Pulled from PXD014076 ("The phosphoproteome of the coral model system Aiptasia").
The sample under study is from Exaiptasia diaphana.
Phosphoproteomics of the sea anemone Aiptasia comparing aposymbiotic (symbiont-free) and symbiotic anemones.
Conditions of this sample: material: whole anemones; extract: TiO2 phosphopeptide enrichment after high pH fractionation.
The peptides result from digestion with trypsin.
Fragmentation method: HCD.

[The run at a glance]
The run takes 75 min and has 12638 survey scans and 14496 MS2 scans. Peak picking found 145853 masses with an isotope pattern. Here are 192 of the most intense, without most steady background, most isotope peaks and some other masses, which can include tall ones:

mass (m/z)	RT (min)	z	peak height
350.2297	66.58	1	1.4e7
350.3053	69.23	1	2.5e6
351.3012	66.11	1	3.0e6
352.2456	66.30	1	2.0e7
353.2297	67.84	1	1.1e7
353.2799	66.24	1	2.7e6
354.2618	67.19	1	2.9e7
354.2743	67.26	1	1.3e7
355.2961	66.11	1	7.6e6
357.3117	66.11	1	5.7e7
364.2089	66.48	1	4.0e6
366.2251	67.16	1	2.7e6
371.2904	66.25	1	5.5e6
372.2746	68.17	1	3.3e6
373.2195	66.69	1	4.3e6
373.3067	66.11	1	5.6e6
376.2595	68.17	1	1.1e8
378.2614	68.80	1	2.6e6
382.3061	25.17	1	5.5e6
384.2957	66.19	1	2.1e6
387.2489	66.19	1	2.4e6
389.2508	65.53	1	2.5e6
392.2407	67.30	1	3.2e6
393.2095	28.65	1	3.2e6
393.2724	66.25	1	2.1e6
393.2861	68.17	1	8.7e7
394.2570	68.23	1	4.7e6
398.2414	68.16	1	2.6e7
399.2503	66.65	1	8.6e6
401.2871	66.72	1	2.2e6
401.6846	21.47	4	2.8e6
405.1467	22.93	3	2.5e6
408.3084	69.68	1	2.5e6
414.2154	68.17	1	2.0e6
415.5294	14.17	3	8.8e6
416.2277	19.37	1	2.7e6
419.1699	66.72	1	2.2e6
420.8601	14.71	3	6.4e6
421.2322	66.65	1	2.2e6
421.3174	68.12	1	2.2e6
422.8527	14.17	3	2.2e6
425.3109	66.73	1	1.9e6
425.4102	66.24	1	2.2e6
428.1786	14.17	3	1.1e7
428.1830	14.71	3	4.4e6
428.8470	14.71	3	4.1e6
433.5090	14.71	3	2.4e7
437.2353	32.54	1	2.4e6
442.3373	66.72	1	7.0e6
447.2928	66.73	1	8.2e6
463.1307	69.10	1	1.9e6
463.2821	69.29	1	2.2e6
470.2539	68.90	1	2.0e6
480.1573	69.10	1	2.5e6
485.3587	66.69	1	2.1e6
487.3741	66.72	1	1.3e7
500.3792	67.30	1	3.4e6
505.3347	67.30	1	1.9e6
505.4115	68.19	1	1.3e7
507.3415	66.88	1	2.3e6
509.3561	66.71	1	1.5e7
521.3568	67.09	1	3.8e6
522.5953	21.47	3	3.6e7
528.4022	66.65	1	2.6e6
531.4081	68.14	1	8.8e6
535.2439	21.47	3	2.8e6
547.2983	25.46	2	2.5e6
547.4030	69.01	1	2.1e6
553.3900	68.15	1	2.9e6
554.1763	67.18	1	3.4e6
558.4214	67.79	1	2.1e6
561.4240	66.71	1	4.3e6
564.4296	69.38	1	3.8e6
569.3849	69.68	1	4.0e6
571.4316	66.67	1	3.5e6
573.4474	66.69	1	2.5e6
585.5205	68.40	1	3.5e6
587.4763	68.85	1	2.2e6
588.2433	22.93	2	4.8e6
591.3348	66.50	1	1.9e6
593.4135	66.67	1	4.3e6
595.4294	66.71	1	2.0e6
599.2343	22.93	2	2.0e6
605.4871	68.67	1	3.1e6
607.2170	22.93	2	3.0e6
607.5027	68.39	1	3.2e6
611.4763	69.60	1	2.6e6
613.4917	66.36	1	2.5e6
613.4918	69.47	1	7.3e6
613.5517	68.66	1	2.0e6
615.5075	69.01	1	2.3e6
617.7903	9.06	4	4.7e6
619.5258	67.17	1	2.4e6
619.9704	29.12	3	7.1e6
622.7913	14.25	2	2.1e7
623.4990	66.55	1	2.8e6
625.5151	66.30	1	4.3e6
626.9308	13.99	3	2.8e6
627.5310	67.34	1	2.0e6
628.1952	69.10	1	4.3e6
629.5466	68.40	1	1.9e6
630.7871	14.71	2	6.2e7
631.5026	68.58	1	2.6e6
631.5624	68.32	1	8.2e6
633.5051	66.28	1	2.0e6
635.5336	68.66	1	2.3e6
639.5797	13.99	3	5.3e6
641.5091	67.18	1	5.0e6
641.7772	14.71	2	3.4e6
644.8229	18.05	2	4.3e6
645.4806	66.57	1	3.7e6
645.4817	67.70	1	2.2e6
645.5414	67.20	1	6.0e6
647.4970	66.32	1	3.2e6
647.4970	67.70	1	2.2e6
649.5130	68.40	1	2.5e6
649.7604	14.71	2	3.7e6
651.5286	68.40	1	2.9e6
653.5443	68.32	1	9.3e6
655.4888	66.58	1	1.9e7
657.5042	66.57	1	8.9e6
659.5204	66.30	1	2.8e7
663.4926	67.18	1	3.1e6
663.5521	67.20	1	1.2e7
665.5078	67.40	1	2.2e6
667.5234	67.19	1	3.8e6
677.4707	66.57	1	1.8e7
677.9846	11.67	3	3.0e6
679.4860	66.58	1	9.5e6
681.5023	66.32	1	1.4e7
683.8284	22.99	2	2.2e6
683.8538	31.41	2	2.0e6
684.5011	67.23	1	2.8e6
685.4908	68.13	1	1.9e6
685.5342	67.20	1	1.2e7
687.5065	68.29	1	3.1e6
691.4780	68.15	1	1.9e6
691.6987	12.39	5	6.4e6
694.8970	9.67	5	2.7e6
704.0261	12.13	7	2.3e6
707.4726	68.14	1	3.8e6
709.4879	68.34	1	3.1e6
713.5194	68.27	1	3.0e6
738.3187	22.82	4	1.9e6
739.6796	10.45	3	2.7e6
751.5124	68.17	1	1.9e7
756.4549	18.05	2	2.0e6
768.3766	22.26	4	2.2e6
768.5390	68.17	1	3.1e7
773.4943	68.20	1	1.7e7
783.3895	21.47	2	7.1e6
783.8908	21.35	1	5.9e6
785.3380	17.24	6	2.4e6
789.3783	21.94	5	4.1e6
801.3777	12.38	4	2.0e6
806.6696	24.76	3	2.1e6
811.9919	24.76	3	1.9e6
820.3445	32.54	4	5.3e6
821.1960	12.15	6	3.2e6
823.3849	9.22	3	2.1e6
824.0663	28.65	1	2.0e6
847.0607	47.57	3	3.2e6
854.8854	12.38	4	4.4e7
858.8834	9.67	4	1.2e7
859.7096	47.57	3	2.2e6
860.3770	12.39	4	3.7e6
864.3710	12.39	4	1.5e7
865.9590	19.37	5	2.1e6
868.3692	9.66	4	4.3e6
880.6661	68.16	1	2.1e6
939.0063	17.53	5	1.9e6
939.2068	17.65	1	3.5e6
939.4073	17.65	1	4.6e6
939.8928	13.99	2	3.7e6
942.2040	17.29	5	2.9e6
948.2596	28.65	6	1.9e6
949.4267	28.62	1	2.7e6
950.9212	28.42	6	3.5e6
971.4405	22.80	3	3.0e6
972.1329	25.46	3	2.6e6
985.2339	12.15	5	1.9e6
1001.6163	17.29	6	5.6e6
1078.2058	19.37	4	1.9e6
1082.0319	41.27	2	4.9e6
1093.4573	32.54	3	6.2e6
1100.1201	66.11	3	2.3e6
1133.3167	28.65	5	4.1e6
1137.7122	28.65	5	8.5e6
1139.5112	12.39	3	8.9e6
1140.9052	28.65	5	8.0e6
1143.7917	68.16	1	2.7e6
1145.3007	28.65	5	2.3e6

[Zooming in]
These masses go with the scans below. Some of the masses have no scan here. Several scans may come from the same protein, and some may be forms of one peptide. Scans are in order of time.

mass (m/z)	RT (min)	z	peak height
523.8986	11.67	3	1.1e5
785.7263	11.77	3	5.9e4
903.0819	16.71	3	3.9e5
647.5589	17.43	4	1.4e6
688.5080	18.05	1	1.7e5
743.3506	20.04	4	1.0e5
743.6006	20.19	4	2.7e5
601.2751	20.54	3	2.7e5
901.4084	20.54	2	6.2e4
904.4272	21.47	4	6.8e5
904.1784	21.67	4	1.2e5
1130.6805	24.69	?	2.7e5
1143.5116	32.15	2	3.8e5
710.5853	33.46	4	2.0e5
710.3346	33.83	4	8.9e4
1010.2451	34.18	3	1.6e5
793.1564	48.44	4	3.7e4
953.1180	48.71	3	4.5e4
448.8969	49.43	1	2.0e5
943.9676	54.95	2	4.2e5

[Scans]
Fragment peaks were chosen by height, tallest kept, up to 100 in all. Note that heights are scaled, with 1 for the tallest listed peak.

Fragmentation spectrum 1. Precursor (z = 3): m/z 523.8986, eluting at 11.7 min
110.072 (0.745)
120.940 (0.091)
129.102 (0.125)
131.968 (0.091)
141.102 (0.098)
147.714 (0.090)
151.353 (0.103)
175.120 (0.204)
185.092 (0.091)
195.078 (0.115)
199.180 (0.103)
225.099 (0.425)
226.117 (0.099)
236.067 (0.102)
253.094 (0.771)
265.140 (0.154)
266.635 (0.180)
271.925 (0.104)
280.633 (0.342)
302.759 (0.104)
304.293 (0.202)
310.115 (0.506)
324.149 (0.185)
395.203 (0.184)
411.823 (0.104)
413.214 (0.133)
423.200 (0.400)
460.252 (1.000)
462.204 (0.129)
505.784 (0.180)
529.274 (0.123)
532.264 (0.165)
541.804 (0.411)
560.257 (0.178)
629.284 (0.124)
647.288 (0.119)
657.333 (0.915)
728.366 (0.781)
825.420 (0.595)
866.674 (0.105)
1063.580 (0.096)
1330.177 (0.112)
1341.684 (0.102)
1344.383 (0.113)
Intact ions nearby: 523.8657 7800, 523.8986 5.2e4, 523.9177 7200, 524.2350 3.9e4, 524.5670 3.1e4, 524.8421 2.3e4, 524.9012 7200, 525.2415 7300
Possible sequences:
1) DHGIHSPAGAS(+79.97)PSTR	very strong
From: non-specific serine/threonine protein kinase (A0A913XPW8)
Annotated peaks: imm H (110.072) | y1 (175.120) | internal SP (185.092) | a2 (225.099) | internal PAG (226.117) | b2 (253.094) | y5-H3PO4++ (265.140) | b5++ (280.633) | b3 (310.115) | b6++ (324.149) | a4 (395.203) | y9-H3PO4++ (413.214) | b4 (423.200) | y4 (460.252) | y9++ (462.204) | y5-H3PO4 (529.274) | a5 (532.264) | b5 (560.257) | b6-H2O (629.284) | b6 (647.288) | y7-H3PO4 (657.333) | y8-H3PO4 (728.366) | y9-H3PO4 (825.420)

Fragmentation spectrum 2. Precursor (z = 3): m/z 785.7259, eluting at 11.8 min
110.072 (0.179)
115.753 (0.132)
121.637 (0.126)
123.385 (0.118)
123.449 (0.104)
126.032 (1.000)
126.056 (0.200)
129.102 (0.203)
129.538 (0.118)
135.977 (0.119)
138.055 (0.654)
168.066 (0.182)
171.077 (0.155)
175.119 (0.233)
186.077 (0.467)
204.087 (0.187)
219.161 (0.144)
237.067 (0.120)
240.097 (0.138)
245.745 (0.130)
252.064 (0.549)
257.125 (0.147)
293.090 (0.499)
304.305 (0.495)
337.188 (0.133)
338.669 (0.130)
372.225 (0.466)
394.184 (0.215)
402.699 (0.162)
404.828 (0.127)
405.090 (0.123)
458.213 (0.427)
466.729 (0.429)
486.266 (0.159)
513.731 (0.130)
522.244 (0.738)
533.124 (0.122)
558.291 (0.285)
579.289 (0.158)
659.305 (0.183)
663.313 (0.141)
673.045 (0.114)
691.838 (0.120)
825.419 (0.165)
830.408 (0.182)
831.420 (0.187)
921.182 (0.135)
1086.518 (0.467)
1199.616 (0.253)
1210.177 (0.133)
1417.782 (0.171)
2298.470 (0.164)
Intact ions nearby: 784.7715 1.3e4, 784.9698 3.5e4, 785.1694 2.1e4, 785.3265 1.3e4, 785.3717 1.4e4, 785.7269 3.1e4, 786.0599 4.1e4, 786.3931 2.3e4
Possible sequences:
1) HQHQQQQQLLSEQQQNPQK	strong
From: ubiquitinyl hydrolase 1 (A0A913X0R9)
Annotated peaks: imm H (110.072) | y1-H2O (129.102) | y3 (372.225) | b6++ (394.184) | b7++ (458.213) | y4 (486.266) | b8-NH3++ (513.731) | b8++ (522.244) | b5 (659.305) | y9 (1086.518) | y10 (1199.616)

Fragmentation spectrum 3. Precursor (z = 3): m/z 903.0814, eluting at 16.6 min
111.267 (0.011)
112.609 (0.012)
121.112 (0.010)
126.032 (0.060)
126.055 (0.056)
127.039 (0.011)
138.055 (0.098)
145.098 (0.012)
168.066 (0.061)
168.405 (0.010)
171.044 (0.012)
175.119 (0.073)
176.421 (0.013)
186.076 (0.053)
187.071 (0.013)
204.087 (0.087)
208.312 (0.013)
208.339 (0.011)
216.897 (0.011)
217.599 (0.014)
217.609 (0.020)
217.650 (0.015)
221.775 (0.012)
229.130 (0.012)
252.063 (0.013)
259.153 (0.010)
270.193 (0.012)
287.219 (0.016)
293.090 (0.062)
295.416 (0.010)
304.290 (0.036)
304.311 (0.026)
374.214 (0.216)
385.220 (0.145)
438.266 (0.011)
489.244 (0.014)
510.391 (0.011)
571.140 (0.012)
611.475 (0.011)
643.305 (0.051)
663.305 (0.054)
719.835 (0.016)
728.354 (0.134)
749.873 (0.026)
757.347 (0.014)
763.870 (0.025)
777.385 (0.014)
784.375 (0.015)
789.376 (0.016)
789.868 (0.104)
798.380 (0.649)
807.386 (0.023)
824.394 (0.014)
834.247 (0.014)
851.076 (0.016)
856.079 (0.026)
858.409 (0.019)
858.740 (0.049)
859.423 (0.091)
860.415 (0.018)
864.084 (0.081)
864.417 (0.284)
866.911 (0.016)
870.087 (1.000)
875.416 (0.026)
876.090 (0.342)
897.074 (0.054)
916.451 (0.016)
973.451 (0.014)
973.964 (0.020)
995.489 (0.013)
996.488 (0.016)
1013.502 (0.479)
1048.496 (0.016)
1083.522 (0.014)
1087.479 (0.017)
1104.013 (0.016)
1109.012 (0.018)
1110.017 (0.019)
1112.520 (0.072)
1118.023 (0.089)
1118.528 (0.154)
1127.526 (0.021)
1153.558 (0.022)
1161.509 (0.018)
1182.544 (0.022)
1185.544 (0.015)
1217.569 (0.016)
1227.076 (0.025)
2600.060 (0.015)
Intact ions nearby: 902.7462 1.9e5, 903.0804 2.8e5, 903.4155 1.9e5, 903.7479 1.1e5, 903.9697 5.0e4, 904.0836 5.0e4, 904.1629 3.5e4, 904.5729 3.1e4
Possible sequences:
1) RLDEENSQNVNRAS(+79.97)PGPVSSDQAR with an M+1 precursor	very strong
From: PDZ domain-containing protein (A0A913YDQ7)
Annotated peaks: y1 (175.119) | y2-NH3 (229.130) | b2 (270.193) | y3 (374.214) | b3 (385.220) | y4 (489.244) | b5 (643.305) | y6 (663.305) | b12-NH3++ (719.835) | b12++ (728.354) | b6 (757.347) | b13++ (763.870) | b14-H3PO4++ (798.380) | y8 (859.423) | parent-H3PO4+++ (870.087) | b16-H3PO4++ (875.416) | parent-NH3+++ (897.074) | y9 (916.451) | y10-H2O (995.489) | y10-H2O isotope (996.488) | y10 (1013.502) | y21-H3PO4++ (1112.520) | b21-H3PO4++ (1118.023) | b21-H3PO4++ isotope (1118.528) | y12-H3PO4 (1153.558) | y21++ (1161.509) | b10 (1185.544) | b23-H3PO4++ (1217.569)

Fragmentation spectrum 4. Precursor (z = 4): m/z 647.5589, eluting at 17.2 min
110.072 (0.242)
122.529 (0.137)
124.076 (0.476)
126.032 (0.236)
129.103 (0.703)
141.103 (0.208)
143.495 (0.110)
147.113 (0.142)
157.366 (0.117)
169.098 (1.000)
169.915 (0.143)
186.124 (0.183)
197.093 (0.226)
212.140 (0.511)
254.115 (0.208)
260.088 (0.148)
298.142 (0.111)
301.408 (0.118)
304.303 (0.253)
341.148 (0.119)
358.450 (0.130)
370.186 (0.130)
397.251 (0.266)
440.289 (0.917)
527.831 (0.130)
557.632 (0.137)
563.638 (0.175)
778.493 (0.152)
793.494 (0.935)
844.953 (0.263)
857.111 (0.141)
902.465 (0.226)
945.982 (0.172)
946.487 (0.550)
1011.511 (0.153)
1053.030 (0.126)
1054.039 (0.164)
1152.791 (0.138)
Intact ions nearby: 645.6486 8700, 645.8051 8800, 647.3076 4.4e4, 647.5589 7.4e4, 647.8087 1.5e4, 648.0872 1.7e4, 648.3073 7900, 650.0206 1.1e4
Possible sequences:
1) AS(+79.97)VGSDVSDTHVDEEGKPKQPPVK with an M+1 precursor	moderate
2) ASVGS(+79.97)DVSDTHVDEEGKPKQPPVK with an M+1 precursor	very weak
The site of the modification is ambiguous.
From: Uncharacterized protein (A0A913XAP5)
Annotated peaks, taking the likeliest candidate: imm H (110.072) | y1-H2O (129.103) | y1 (147.113) | internal GSD (260.088) | y7++ (397.251) | y4 (440.289) | y15+++ (563.638) | y7 (793.494) | y15++ (844.953) | y16++ (902.465) | y17++ (945.982) | y17++ isotope (946.487) | y19++ (1053.030)

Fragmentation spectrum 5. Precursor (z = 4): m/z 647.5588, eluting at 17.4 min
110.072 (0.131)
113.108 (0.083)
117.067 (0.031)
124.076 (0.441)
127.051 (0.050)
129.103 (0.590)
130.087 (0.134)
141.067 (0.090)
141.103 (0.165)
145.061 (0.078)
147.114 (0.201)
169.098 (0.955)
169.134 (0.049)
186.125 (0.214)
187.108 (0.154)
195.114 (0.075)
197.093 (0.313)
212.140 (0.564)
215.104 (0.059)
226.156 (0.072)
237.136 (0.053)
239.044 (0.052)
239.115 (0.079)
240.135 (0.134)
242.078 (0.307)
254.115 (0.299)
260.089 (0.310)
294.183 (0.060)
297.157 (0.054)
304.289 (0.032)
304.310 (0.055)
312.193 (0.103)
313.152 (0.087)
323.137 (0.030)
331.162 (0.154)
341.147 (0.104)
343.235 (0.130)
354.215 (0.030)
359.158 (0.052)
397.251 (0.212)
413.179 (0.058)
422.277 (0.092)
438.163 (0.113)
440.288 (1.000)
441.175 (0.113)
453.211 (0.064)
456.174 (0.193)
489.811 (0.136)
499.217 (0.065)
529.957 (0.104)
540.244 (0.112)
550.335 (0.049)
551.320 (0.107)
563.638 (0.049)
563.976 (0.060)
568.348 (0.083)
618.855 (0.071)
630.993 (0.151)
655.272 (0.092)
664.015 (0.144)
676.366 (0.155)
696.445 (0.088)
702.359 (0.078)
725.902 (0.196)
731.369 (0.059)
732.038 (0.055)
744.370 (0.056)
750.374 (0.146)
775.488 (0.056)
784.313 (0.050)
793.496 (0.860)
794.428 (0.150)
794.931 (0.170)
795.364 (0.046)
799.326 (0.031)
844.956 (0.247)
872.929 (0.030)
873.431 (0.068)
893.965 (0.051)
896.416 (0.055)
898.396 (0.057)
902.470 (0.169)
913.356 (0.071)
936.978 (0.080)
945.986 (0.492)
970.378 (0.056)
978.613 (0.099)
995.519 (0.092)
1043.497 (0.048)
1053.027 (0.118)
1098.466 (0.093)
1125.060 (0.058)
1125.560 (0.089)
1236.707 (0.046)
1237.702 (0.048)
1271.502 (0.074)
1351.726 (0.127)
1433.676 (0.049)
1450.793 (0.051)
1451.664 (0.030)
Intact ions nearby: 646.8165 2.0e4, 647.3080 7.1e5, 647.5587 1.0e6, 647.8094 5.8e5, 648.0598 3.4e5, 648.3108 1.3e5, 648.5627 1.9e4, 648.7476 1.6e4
Possible sequences:
1) AS(+79.97)VGSDVSDTHVDEEGKPKQPPVK with an M+1 precursor	very strong
From: Uncharacterized protein (A0A913XAP5)
Annotated peaks: imm H (110.072) | internal GS-CO (117.067) | internal GS-H2O (127.051) | y1-H2O (129.103) | y1-NH3 (130.087) | b2-H3PO4 (141.067) | internal GS (145.061) | y1 (147.114) | internal VS-H2O (169.098) | internal GK (186.125) | internal VS (187.108) | internal PP (195.114) | internal DV (215.104) | internal KP (226.156) | internal HV (237.136) | b2 (239.044) | internal TH (239.115) | b3-H3PO4 (240.135) | internal GSD-H2O (242.078) | internal GSD (260.089) | internal PPV (294.183) | b4-H3PO4 (297.157) | y3 (343.235) | internal PKQ (354.215) | internal VGSD (359.158) | y7++ (397.251) | y4-H2O (422.277) | y4 (440.288) | internal SDTH (441.175) | internal DTHV (453.211) | y9++ (489.811) | b6-H3PO4 (499.217) | y14+++ (529.957) | y5-NH3 (551.320) | y15+++ (563.638) | y15+++ isotope (563.976) | y5 (568.348) | y11++ (618.855) | y17+++ (630.993) | y18+++ (664.015) | y12++ (676.366) | y6 (696.445) | y19+++ (702.359) | y13++ (725.902) | y20+++ (731.369) | y21+++ (750.374) | y7 (793.496) | y14++ (794.428) | y14++ isotope (794.931) | y15++ (844.956) | y16++ (902.470) | y17-H2O++ (936.978) | y17++ (945.986) | y9 (978.613) | y18++ (995.519) | y19++ (1053.027) | y21++ (1125.060) | y21++ isotope (1125.560) | y11 (1236.707) | y11 isotope (1237.702) | y12 (1351.726) | y13 (1450.793)

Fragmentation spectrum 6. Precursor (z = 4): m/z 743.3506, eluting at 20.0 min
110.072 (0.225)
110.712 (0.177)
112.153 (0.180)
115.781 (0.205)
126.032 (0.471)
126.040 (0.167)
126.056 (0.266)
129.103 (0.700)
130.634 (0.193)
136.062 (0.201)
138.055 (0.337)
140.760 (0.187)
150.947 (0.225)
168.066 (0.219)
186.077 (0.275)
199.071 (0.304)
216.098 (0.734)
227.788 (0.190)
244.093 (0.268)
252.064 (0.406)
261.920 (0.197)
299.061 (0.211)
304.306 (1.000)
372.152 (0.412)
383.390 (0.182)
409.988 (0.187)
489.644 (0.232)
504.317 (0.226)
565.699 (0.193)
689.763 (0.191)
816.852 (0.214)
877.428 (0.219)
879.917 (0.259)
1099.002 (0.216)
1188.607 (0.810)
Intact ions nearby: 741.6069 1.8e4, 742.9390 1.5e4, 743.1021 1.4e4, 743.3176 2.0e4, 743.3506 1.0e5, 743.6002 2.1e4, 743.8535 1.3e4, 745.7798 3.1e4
Possible sequences:
1) NEQLNTGNNNLETSHDPTLEEDQKTK with an M+1 precursor	weak
From: G-protein coupled receptors family 1 profile domain-containing protein (A0A913YI22), if the peptide is right
Annotated peaks: imm H (110.072) | y1-H2O (129.103) | a2 (216.098) | b2 (244.093) | b3 (372.152) | y4 (504.317) | y7 (877.428) | y10 (1188.607)

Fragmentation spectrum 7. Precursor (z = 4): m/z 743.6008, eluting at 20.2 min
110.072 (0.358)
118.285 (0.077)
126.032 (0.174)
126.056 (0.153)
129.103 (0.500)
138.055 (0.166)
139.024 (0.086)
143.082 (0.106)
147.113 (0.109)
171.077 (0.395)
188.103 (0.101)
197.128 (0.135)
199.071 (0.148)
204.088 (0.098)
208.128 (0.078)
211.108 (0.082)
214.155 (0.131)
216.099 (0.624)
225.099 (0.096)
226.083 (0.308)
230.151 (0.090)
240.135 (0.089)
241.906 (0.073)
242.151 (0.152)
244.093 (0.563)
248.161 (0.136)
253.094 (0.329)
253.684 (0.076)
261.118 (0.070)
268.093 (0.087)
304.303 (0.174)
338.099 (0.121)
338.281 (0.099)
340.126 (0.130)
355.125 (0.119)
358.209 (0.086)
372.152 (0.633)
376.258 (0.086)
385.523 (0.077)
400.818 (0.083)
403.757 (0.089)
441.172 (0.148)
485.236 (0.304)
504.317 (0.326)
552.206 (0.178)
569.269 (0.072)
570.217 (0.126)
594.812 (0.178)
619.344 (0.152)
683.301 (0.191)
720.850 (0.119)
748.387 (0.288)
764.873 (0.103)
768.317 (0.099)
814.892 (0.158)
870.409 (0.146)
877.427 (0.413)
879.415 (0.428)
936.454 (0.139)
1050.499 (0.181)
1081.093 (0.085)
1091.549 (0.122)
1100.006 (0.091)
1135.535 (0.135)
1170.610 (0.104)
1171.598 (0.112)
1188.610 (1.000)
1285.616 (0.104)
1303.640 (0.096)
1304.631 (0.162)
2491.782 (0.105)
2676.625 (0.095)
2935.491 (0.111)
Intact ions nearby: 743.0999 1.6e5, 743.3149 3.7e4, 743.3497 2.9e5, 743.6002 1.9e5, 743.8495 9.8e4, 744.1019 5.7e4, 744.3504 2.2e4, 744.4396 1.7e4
Possible sequences:
1) NEQLNTGNNNLETSHDPTLEEDQKTK with an M+2 precursor	strong
From: G-protein coupled receptors family 1 profile domain-containing protein (A0A913YI22)
Annotated peaks: imm H (110.072) | y1-H2O (129.103) | y1 (147.113) | internal QL-CO (214.155) | a2 (216.099) | internal SH (225.099) | b2-H2O (226.083) | y2-H2O (230.151) | internal QL (242.151) | b2 (244.093) | y2 (248.161) | internal HD (253.094) | internal SHD (340.126) | b3-NH3 (355.125) | internal QKT (358.209) | b3 (372.152) | y3 (376.258) | internal TSHD (441.172) | b4 (485.236) | y4 (504.317) | y10++ (594.812) | y5 (619.344) | b6-NH3 (683.301) | y12++ (720.850) | y6 (748.387) | y14++ (814.892) | y15-H2O++ (870.409) | y7 (877.427) | y15++ (879.415) | y9 (1091.549) | y20++ (1135.535) | y10-H2O (1170.610) | y10-NH3 (1171.598) | y10 (1188.610) | y11-H2O (1285.616) | y11 (1303.640)

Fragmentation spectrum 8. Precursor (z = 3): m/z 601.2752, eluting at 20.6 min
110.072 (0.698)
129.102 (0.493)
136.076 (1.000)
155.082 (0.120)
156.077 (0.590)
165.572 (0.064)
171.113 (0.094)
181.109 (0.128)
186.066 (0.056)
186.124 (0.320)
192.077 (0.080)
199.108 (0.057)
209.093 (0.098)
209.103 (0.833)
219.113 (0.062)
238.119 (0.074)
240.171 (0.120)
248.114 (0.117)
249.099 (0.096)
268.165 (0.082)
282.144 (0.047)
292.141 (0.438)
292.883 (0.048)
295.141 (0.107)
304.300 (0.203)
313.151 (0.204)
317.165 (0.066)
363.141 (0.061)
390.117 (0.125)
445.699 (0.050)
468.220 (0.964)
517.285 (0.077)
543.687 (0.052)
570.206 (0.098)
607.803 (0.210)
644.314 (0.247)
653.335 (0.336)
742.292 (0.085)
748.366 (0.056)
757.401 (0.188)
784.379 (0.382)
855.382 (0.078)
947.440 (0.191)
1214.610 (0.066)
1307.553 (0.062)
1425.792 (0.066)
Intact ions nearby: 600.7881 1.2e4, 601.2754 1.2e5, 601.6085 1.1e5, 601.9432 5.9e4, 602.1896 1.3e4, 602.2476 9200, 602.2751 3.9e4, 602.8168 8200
Possible sequences:
1) AHT(+79.97)PTPGIYMGKPSQH	very strong
From: RRM domain-containing protein (A0A913WWF5)
Annotated peaks: imm H (110.072) | imm Y (136.076) | internal PG (155.082) | y1 (156.077) | internal GI (171.113) | a2 (181.109) | internal GK (186.124) | internal PT (199.108) | b2 (209.103) | internal PGI (268.165) | b3-H3PO4 (292.141) | internal PSQ-H2O (295.141) | internal PSQ (313.151) | internal MGK (317.165) | b3 (390.117) | y4 (468.220) | b5-H2O (570.206) | y11++ (607.803) | b7-H3PO4 (644.314) | y6 (653.335) | b7 (742.292) | y14-H3PO4++ (748.366) | b8-H3PO4 (757.401) | y7 (784.379) | b8 (855.382) | y8 (947.440)

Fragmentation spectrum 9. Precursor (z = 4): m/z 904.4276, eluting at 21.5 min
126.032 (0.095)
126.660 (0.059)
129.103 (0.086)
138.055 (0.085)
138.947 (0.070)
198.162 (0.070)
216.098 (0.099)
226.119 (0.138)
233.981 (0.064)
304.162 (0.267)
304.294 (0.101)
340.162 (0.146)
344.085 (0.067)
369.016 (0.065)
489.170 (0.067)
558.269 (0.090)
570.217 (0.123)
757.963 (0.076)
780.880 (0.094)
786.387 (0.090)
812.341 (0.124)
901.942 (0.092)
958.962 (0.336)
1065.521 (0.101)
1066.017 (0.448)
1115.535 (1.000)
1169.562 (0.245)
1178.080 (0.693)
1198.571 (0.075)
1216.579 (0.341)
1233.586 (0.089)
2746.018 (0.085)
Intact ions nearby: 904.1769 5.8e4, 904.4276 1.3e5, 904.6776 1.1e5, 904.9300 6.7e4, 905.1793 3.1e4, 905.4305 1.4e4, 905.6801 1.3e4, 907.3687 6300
Possible sequences:
1) ATGNNEIESSQQPQNVNIESEKTPEEQAKEER with an M+1 precursor	moderate
2) ATGNN(+0.98)EIESSQQPQNVNIESEKTPEEQAKEER	very weak
3) ATGN(+0.98)NEIESSQQPQNVNIESEKTPEEQAKEER	very weak
The 1 Da shift has two readings: isotope or deamidation.
From: SH3 domain-containing protein (A0A913Y2C6)
Annotated peaks, taking the likeliest candidate: internal SQ (216.098) | internal QP (226.119) | y2 (304.162) | y8+++ (340.162) | y9++ (558.269) | b6-NH3 (570.217) | y13++ (780.880) | b8-NH3 (812.341) | y15++ (901.942) | y16++ (958.962) | y18++ (1065.521) | y18++ isotope (1066.017) | y9 (1115.535) | y20-NH3++ (1169.562) | y20++ (1178.080) | y10-H2O (1198.571) | y10 (1216.579) | y21-NH3++ (1233.586)

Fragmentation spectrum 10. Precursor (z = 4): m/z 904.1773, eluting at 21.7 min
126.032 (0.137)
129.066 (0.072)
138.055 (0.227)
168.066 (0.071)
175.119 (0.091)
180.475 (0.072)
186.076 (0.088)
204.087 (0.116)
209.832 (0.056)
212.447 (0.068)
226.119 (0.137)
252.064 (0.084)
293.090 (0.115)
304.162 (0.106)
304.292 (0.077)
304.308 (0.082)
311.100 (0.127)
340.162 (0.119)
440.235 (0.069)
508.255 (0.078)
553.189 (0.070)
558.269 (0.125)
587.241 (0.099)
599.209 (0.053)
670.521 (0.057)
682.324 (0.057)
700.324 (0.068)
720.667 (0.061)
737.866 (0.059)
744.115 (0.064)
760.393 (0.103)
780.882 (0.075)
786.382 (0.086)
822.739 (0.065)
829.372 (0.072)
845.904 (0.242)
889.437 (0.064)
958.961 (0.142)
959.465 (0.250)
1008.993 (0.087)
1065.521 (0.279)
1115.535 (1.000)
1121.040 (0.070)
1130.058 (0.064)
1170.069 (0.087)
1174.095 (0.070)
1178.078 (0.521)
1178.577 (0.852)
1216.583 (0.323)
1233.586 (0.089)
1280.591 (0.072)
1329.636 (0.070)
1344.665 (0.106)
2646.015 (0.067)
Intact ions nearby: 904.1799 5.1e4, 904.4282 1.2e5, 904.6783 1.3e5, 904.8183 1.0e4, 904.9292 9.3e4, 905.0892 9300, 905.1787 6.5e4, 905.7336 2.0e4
Possible sequences:
1) ATGNNEIESSQQPQNVNIESEKTPEEQAKEER	strong
From: SH3 domain-containing protein (A0A913Y2C6)
Annotated peaks: y1 (175.119) | internal QP (226.119) | y2 (304.162) | y8+++ (340.162) | y9++ (558.269) | b6 (587.241) | b7-H2O (682.324) | b7 (700.324) | y6 (760.393) | y13++ (780.882) | b8 (829.372) | y7 (889.437) | y16++ (958.961) | y16++ isotope (959.465) | y18++ (1065.521) | y9 (1115.535) | y19-NH3++ (1121.040) | y20++ (1178.078) | y20++ isotope (1178.577) | y10 (1216.583) | y21-NH3++ (1233.586) | y11 (1344.665)

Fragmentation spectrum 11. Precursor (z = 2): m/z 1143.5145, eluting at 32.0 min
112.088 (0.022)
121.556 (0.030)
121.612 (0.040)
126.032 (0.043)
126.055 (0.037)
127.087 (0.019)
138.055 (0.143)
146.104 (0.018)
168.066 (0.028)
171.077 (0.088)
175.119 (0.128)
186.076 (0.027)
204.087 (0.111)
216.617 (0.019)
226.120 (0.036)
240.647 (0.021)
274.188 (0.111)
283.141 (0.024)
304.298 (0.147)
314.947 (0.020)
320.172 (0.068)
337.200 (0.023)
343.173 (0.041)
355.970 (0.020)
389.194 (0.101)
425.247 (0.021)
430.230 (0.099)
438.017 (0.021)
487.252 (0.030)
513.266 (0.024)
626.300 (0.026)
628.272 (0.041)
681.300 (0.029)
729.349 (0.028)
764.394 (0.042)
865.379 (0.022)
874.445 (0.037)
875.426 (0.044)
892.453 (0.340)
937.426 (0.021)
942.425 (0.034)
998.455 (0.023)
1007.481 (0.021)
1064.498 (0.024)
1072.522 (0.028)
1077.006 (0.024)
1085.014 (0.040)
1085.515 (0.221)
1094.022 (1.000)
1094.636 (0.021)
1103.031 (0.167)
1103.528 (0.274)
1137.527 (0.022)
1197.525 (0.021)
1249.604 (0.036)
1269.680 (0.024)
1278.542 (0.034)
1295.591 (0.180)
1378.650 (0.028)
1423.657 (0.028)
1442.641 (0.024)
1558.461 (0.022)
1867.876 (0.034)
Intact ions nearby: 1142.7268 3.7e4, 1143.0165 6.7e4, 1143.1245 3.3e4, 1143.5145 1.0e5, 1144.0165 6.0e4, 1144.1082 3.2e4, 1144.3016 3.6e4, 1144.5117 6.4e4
Possible sequences:
1) RYS(+79.97)YEKEIEDQPYTEVR with an M+1 precursor	very strong
From: FERM domain-containing protein (A0A913WV74)
Annotated peaks: imm R-NH3 (112.088) | y1 (175.119) | internal QP (226.120) | y2 (274.188) | b2 (320.172) | b3-H3PO4 (389.194) | y4-NH3 (487.252) | b5-H3PO4 (681.300) | y6 (764.394) | y7-H2O (874.445) | y7-NH3 (875.426) | y7 (892.453) | y8 (1007.481) | parent-H3PO4++ (1094.022) | y10 (1249.604) | b9 (1278.542) | b10-H3PO4 (1295.591) | y11 (1378.650) | b11-H3PO4 (1423.657) | y15-H3PO4 (1867.876)

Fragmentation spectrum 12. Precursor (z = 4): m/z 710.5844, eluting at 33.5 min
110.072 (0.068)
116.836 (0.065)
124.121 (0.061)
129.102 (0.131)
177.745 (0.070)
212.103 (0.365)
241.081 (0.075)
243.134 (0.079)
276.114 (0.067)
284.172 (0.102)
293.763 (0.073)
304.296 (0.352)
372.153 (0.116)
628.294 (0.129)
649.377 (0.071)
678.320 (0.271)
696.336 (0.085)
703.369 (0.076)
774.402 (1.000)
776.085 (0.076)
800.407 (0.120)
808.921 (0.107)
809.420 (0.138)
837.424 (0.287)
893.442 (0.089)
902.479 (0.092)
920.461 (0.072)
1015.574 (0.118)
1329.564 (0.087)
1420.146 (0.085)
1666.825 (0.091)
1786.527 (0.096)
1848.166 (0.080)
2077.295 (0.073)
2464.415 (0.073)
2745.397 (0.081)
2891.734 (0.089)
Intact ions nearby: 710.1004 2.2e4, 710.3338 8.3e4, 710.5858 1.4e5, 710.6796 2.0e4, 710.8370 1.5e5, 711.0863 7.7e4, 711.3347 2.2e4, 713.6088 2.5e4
Possible sequences:
1) S(+79.97)SSQPNLLEEGPNDFQLKPGAQHHK with an M+1 precursor	very weak
2) SS(+79.97)SQPNLLEEGPNDFQLKPGAQHHK with an M+1 precursor	very weak
3) SSS(+79.97)QPNLLEEGPNDFQLKPGAQHHK with an M+1 precursor	very weak
The site of the modification is ambiguous.
From: Uncharacterized protein (A0A913XLF3)
Annotated peaks, taking the likeliest candidate: imm H (110.072) | y1-H2O (129.102) | internal PN (212.103) | internal LE (243.134) | y2 (284.172) | b4-H3PO4 (372.153) | internal PGAQHH (628.294) | b7-H3PO4 (696.336) | y12++ (703.369) | y7 (774.402) | y14-NH3++ (800.407) | y14++ (808.921) | b8-H3PO4 (809.420) | y15++ (837.424) | y16-NH3++ (893.442) | y8 (902.479) | y9 (1015.574)

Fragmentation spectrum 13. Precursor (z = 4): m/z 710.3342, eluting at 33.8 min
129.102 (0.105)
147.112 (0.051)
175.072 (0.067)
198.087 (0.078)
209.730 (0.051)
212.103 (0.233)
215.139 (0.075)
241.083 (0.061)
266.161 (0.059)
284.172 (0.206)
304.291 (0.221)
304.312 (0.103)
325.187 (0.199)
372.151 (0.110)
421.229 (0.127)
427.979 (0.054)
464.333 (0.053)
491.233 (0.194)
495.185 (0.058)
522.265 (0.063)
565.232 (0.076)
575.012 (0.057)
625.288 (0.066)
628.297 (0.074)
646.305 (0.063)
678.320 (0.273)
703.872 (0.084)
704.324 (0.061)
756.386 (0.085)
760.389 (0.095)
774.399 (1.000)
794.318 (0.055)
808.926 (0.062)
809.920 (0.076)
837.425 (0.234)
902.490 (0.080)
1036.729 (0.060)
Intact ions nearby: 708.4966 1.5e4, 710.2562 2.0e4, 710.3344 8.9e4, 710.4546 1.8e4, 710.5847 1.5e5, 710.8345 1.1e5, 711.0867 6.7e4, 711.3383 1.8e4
Possible sequences:
1) SSS(+79.97)QPNLLEEGPNDFQLKPGAQHHK	moderate
2) SS(+79.97)SQPNLLEEGPNDFQLKPGAQHHK	very weak
3) S(+79.97)SSQPNLLEEGPNDFQLKPGAQHHK	very weak
The site of the modification is ambiguous.
From: Uncharacterized protein (A0A913XLF3)
Annotated peaks, taking the likeliest candidate: y1-H2O (129.102) | y1 (147.112) | b2 (175.072) | internal PN (212.103) | y2-H2O (266.161) | y2 (284.172) | internal PNL (325.187) | b4-H3PO4 (372.151) | y3 (421.229) | internal PGAQH (491.233) | internal PGAQHH (628.297) | y13++ (760.389) | y7 (774.399) | b7 (794.318) | y14++ (808.926) | y15++ (837.425) | y8 (902.490)

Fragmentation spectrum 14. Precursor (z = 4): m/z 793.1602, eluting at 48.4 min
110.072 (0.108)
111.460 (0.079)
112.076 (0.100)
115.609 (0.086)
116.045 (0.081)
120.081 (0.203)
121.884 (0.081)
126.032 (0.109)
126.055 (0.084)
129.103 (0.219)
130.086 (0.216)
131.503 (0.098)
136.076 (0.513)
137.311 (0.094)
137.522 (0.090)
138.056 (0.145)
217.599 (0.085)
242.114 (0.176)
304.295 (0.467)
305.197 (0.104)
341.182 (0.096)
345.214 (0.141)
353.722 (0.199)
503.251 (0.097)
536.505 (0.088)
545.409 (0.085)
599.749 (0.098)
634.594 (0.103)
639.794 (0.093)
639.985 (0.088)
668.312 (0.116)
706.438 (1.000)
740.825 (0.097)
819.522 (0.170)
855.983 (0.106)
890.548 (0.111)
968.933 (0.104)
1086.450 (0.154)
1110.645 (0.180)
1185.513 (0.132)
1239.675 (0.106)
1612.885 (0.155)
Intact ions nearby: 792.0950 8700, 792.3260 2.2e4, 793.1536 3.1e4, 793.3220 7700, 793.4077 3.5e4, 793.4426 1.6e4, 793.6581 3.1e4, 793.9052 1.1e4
Possible sequences:
1) TTGIVMDSGDGVSHTVPIYEGYALPHAILR	weak
From: Actin (A0A913Y8A7), if the peptide is right
Annotated peaks: imm H (110.072) | imm Y (136.076) | b3-H2O (242.114) | y5++ (305.197) | y6++ (353.722) | internal PIYE (503.251) | y6 (706.438) | y7 (819.522) | y10 (1110.645) | y11 (1239.675) | y14 (1612.885)

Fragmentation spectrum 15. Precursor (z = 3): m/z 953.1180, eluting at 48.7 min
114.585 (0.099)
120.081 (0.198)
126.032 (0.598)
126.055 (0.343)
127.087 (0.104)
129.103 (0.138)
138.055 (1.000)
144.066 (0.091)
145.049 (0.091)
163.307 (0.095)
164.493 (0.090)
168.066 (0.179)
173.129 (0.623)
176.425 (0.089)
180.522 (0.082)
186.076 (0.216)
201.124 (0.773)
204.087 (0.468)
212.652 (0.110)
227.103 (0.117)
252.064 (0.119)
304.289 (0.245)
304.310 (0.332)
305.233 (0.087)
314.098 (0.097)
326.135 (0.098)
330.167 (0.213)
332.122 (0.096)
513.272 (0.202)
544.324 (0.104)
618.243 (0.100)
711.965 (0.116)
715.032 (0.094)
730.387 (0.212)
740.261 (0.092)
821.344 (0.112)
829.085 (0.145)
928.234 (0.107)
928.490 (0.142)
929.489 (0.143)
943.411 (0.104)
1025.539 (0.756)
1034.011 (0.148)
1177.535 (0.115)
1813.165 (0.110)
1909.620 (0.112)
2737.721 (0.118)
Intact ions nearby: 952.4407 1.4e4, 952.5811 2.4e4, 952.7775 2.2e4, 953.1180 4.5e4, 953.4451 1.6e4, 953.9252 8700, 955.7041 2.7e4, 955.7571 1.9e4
Possible sequences:
1) SLEVDFPEEFDKVS(+79.97)QPPTPSGSLNR with an M+2 precursor	strong
From: PLAT domain-containing protein (A0A913XSV4)
Annotated peaks: imm F (120.081) | a2 (173.129) | b2 (201.124) | b3 (330.167) | y10++ (513.272) | internal PEEFD (618.243) | y7 (730.387) | y9 (928.490) | y9 isotope (929.489) | y10 (1025.539) | y19-H3PO4++ (1034.011)

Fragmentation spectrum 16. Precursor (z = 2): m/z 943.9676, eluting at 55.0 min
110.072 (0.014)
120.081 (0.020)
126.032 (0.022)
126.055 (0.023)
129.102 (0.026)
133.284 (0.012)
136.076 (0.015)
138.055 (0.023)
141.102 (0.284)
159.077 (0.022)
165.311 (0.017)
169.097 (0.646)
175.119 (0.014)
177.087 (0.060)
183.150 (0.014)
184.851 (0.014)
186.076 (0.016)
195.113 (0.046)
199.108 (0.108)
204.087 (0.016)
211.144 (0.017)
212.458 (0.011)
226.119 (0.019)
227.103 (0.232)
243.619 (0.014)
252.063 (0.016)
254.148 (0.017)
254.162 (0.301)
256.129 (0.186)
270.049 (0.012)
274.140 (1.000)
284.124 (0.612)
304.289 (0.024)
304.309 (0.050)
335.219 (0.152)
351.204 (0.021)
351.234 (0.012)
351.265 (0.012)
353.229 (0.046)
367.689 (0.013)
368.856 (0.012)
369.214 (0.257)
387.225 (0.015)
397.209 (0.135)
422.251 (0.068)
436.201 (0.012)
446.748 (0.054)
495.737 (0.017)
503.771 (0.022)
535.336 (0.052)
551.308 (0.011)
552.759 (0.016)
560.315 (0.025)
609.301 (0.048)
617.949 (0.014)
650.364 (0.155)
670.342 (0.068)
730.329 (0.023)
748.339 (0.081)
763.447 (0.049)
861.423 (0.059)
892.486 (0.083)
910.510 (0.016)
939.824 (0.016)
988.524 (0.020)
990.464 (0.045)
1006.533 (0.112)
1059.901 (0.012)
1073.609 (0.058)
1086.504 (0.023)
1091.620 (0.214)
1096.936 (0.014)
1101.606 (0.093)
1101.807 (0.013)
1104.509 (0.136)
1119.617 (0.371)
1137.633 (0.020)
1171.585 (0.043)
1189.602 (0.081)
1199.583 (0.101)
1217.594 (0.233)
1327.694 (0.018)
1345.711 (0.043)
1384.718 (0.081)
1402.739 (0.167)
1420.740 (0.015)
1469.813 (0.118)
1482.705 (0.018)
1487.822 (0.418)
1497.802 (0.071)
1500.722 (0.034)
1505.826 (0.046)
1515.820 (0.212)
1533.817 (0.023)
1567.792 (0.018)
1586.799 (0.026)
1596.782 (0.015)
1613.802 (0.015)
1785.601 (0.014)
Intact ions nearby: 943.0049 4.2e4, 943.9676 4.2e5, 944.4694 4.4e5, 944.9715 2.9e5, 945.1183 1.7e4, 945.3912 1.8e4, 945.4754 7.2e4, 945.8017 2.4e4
Possible sequences:
1) RPVS(+79.97)LDLENLPEGIPAS	very strong
From: RH2 domain-containing protein (A0A913WR17)
Annotated peaks: internal PA-CO (141.102) | y2-H2O (159.077) | internal PA (169.097) | y2 (177.087) | internal LP-CO (183.150) | internal PE-CO (199.108) | internal LP (211.144) | internal PE (227.103) | b2 (254.162) | y3-H2O (256.129) | y3 (274.140) | internal PEG (284.124) | b3-H2O (335.219) | b3 (353.229) | y4-H2O (369.214) | y4 (387.225) | internal LPEG (397.209) | b4-H3PO4 (422.251) | b8-H3PO4++ (446.748) | b8++ (495.737) | b9-H3PO4++ (503.771) | b5-H3PO4 (535.336) | b9++ (552.759) | b10-H3PO4++ (560.315) | b10++ (609.301) | b6-H3PO4 (650.364) | y7 (670.342) | b6-H2O (730.329) | b6 (748.339) | b7-H3PO4 (763.447) | b7 (861.423) | b8-H3PO4 (892.486) | b8 (990.464) | b9-H3PO4 (1006.533) | b9-H2O (1086.504) | b9 (1104.509) | b10-H3PO4 (1119.617) | a10 (1189.602) | b10-H2O (1199.583) | b10 (1217.594) | b12-H3PO4 (1345.711) | b13-H3PO4 (1402.739) | b13-H2O (1482.705) | b13 (1500.722) | b14-H3PO4 (1515.820) | b14-NH3 (1596.782) | b14 (1613.802)

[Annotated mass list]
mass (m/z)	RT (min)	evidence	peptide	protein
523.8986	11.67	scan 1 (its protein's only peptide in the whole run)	DHGIHSPAGAS(+79.97)PSTR	non-specific serine/threonine protein kinase (A0A913XPW8) (rests on one peptide)
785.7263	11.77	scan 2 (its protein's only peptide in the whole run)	HQHQQQQQLLSEQQQNPQK	ubiquitinyl hydrolase 1 (A0A913X0R9) (rests on one peptide)
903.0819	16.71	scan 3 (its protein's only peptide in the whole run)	RLDEENSQNVNRAS(+79.97)PGPVSSDQAR with an M+1 precursor	PDZ domain-containing protein (A0A913YDQ7) (rests on one peptide)
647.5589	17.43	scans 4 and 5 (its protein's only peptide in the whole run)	AS(+79.97)VGSDVSDTHVDEEGKPKQPPVK with an M+1 precursor	Uncharacterized protein (A0A913XAP5) (rests on one peptide)
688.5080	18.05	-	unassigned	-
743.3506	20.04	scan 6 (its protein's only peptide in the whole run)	NEQLNTGNNNLETSHDPTLEEDQKTK with an M+1 precursor (uncertain)	G-protein coupled receptors family 1 profile domain-containing protein (A0A913YI22), if the peptide is right (rests on one peptide)
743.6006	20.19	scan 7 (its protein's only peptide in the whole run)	NEQLNTGNNNLETSHDPTLEEDQKTK with an M+2 precursor	G-protein coupled receptors family 1 profile domain-containing protein (A0A913YI22) (rests on one peptide)
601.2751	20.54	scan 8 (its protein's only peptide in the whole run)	AHT(+79.97)PTPGIYMGKPSQH	RRM domain-containing protein (A0A913WWF5) (rests on one peptide)
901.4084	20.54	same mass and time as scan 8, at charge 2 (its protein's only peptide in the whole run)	AHT(+79.97)PTPGIYMGKPSQH	RRM domain-containing protein (A0A913WWF5) (rests on one peptide)
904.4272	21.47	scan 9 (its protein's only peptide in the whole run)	ATGNNEIESSQQPQNVNIESEKTPEEQAKEER with an M+1 precursor (uncertain)	SH3 domain-containing protein (A0A913Y2C6) (rests on one peptide)
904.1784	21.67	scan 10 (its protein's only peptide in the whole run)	ATGNNEIESSQQPQNVNIESEKTPEEQAKEER	SH3 domain-containing protein (A0A913Y2C6) (rests on one peptide)
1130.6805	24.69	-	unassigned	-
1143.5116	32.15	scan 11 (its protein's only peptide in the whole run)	RYS(+79.97)YEKEIEDQPYTEVR with an M+1 precursor	FERM domain-containing protein (A0A913WV74) (rests on one peptide)
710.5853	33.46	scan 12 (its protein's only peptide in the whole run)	S(+79.97)SSQPNLLEEGPNDFQLKPGAQHHK with an M+1 precursor (site uncertain)	Uncharacterized protein (A0A913XLF3) (rests on one peptide)
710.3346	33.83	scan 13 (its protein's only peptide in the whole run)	SSS(+79.97)QPNLLEEGPNDFQLKPGAQHHK (site uncertain)	Uncharacterized protein (A0A913XLF3) (rests on one peptide)
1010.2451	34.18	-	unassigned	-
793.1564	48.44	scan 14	TTGIVMDSGDGVSHTVPIYEGYALPHAILR (uncertain)	Actin (A0A913Y8A7), if the peptide is right
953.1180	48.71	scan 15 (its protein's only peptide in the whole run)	SLEVDFPEEFDKVS(+79.97)QPPTPSGSLNR with an M+2 precursor	PLAT domain-containing protein (A0A913XSV4) (rests on one peptide)
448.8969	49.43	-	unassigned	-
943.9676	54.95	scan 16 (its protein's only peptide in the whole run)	RPVS(+79.97)LDLENLPEGIPAS	RH2 domain-containing protein (A0A913WR17) (rests on one peptide)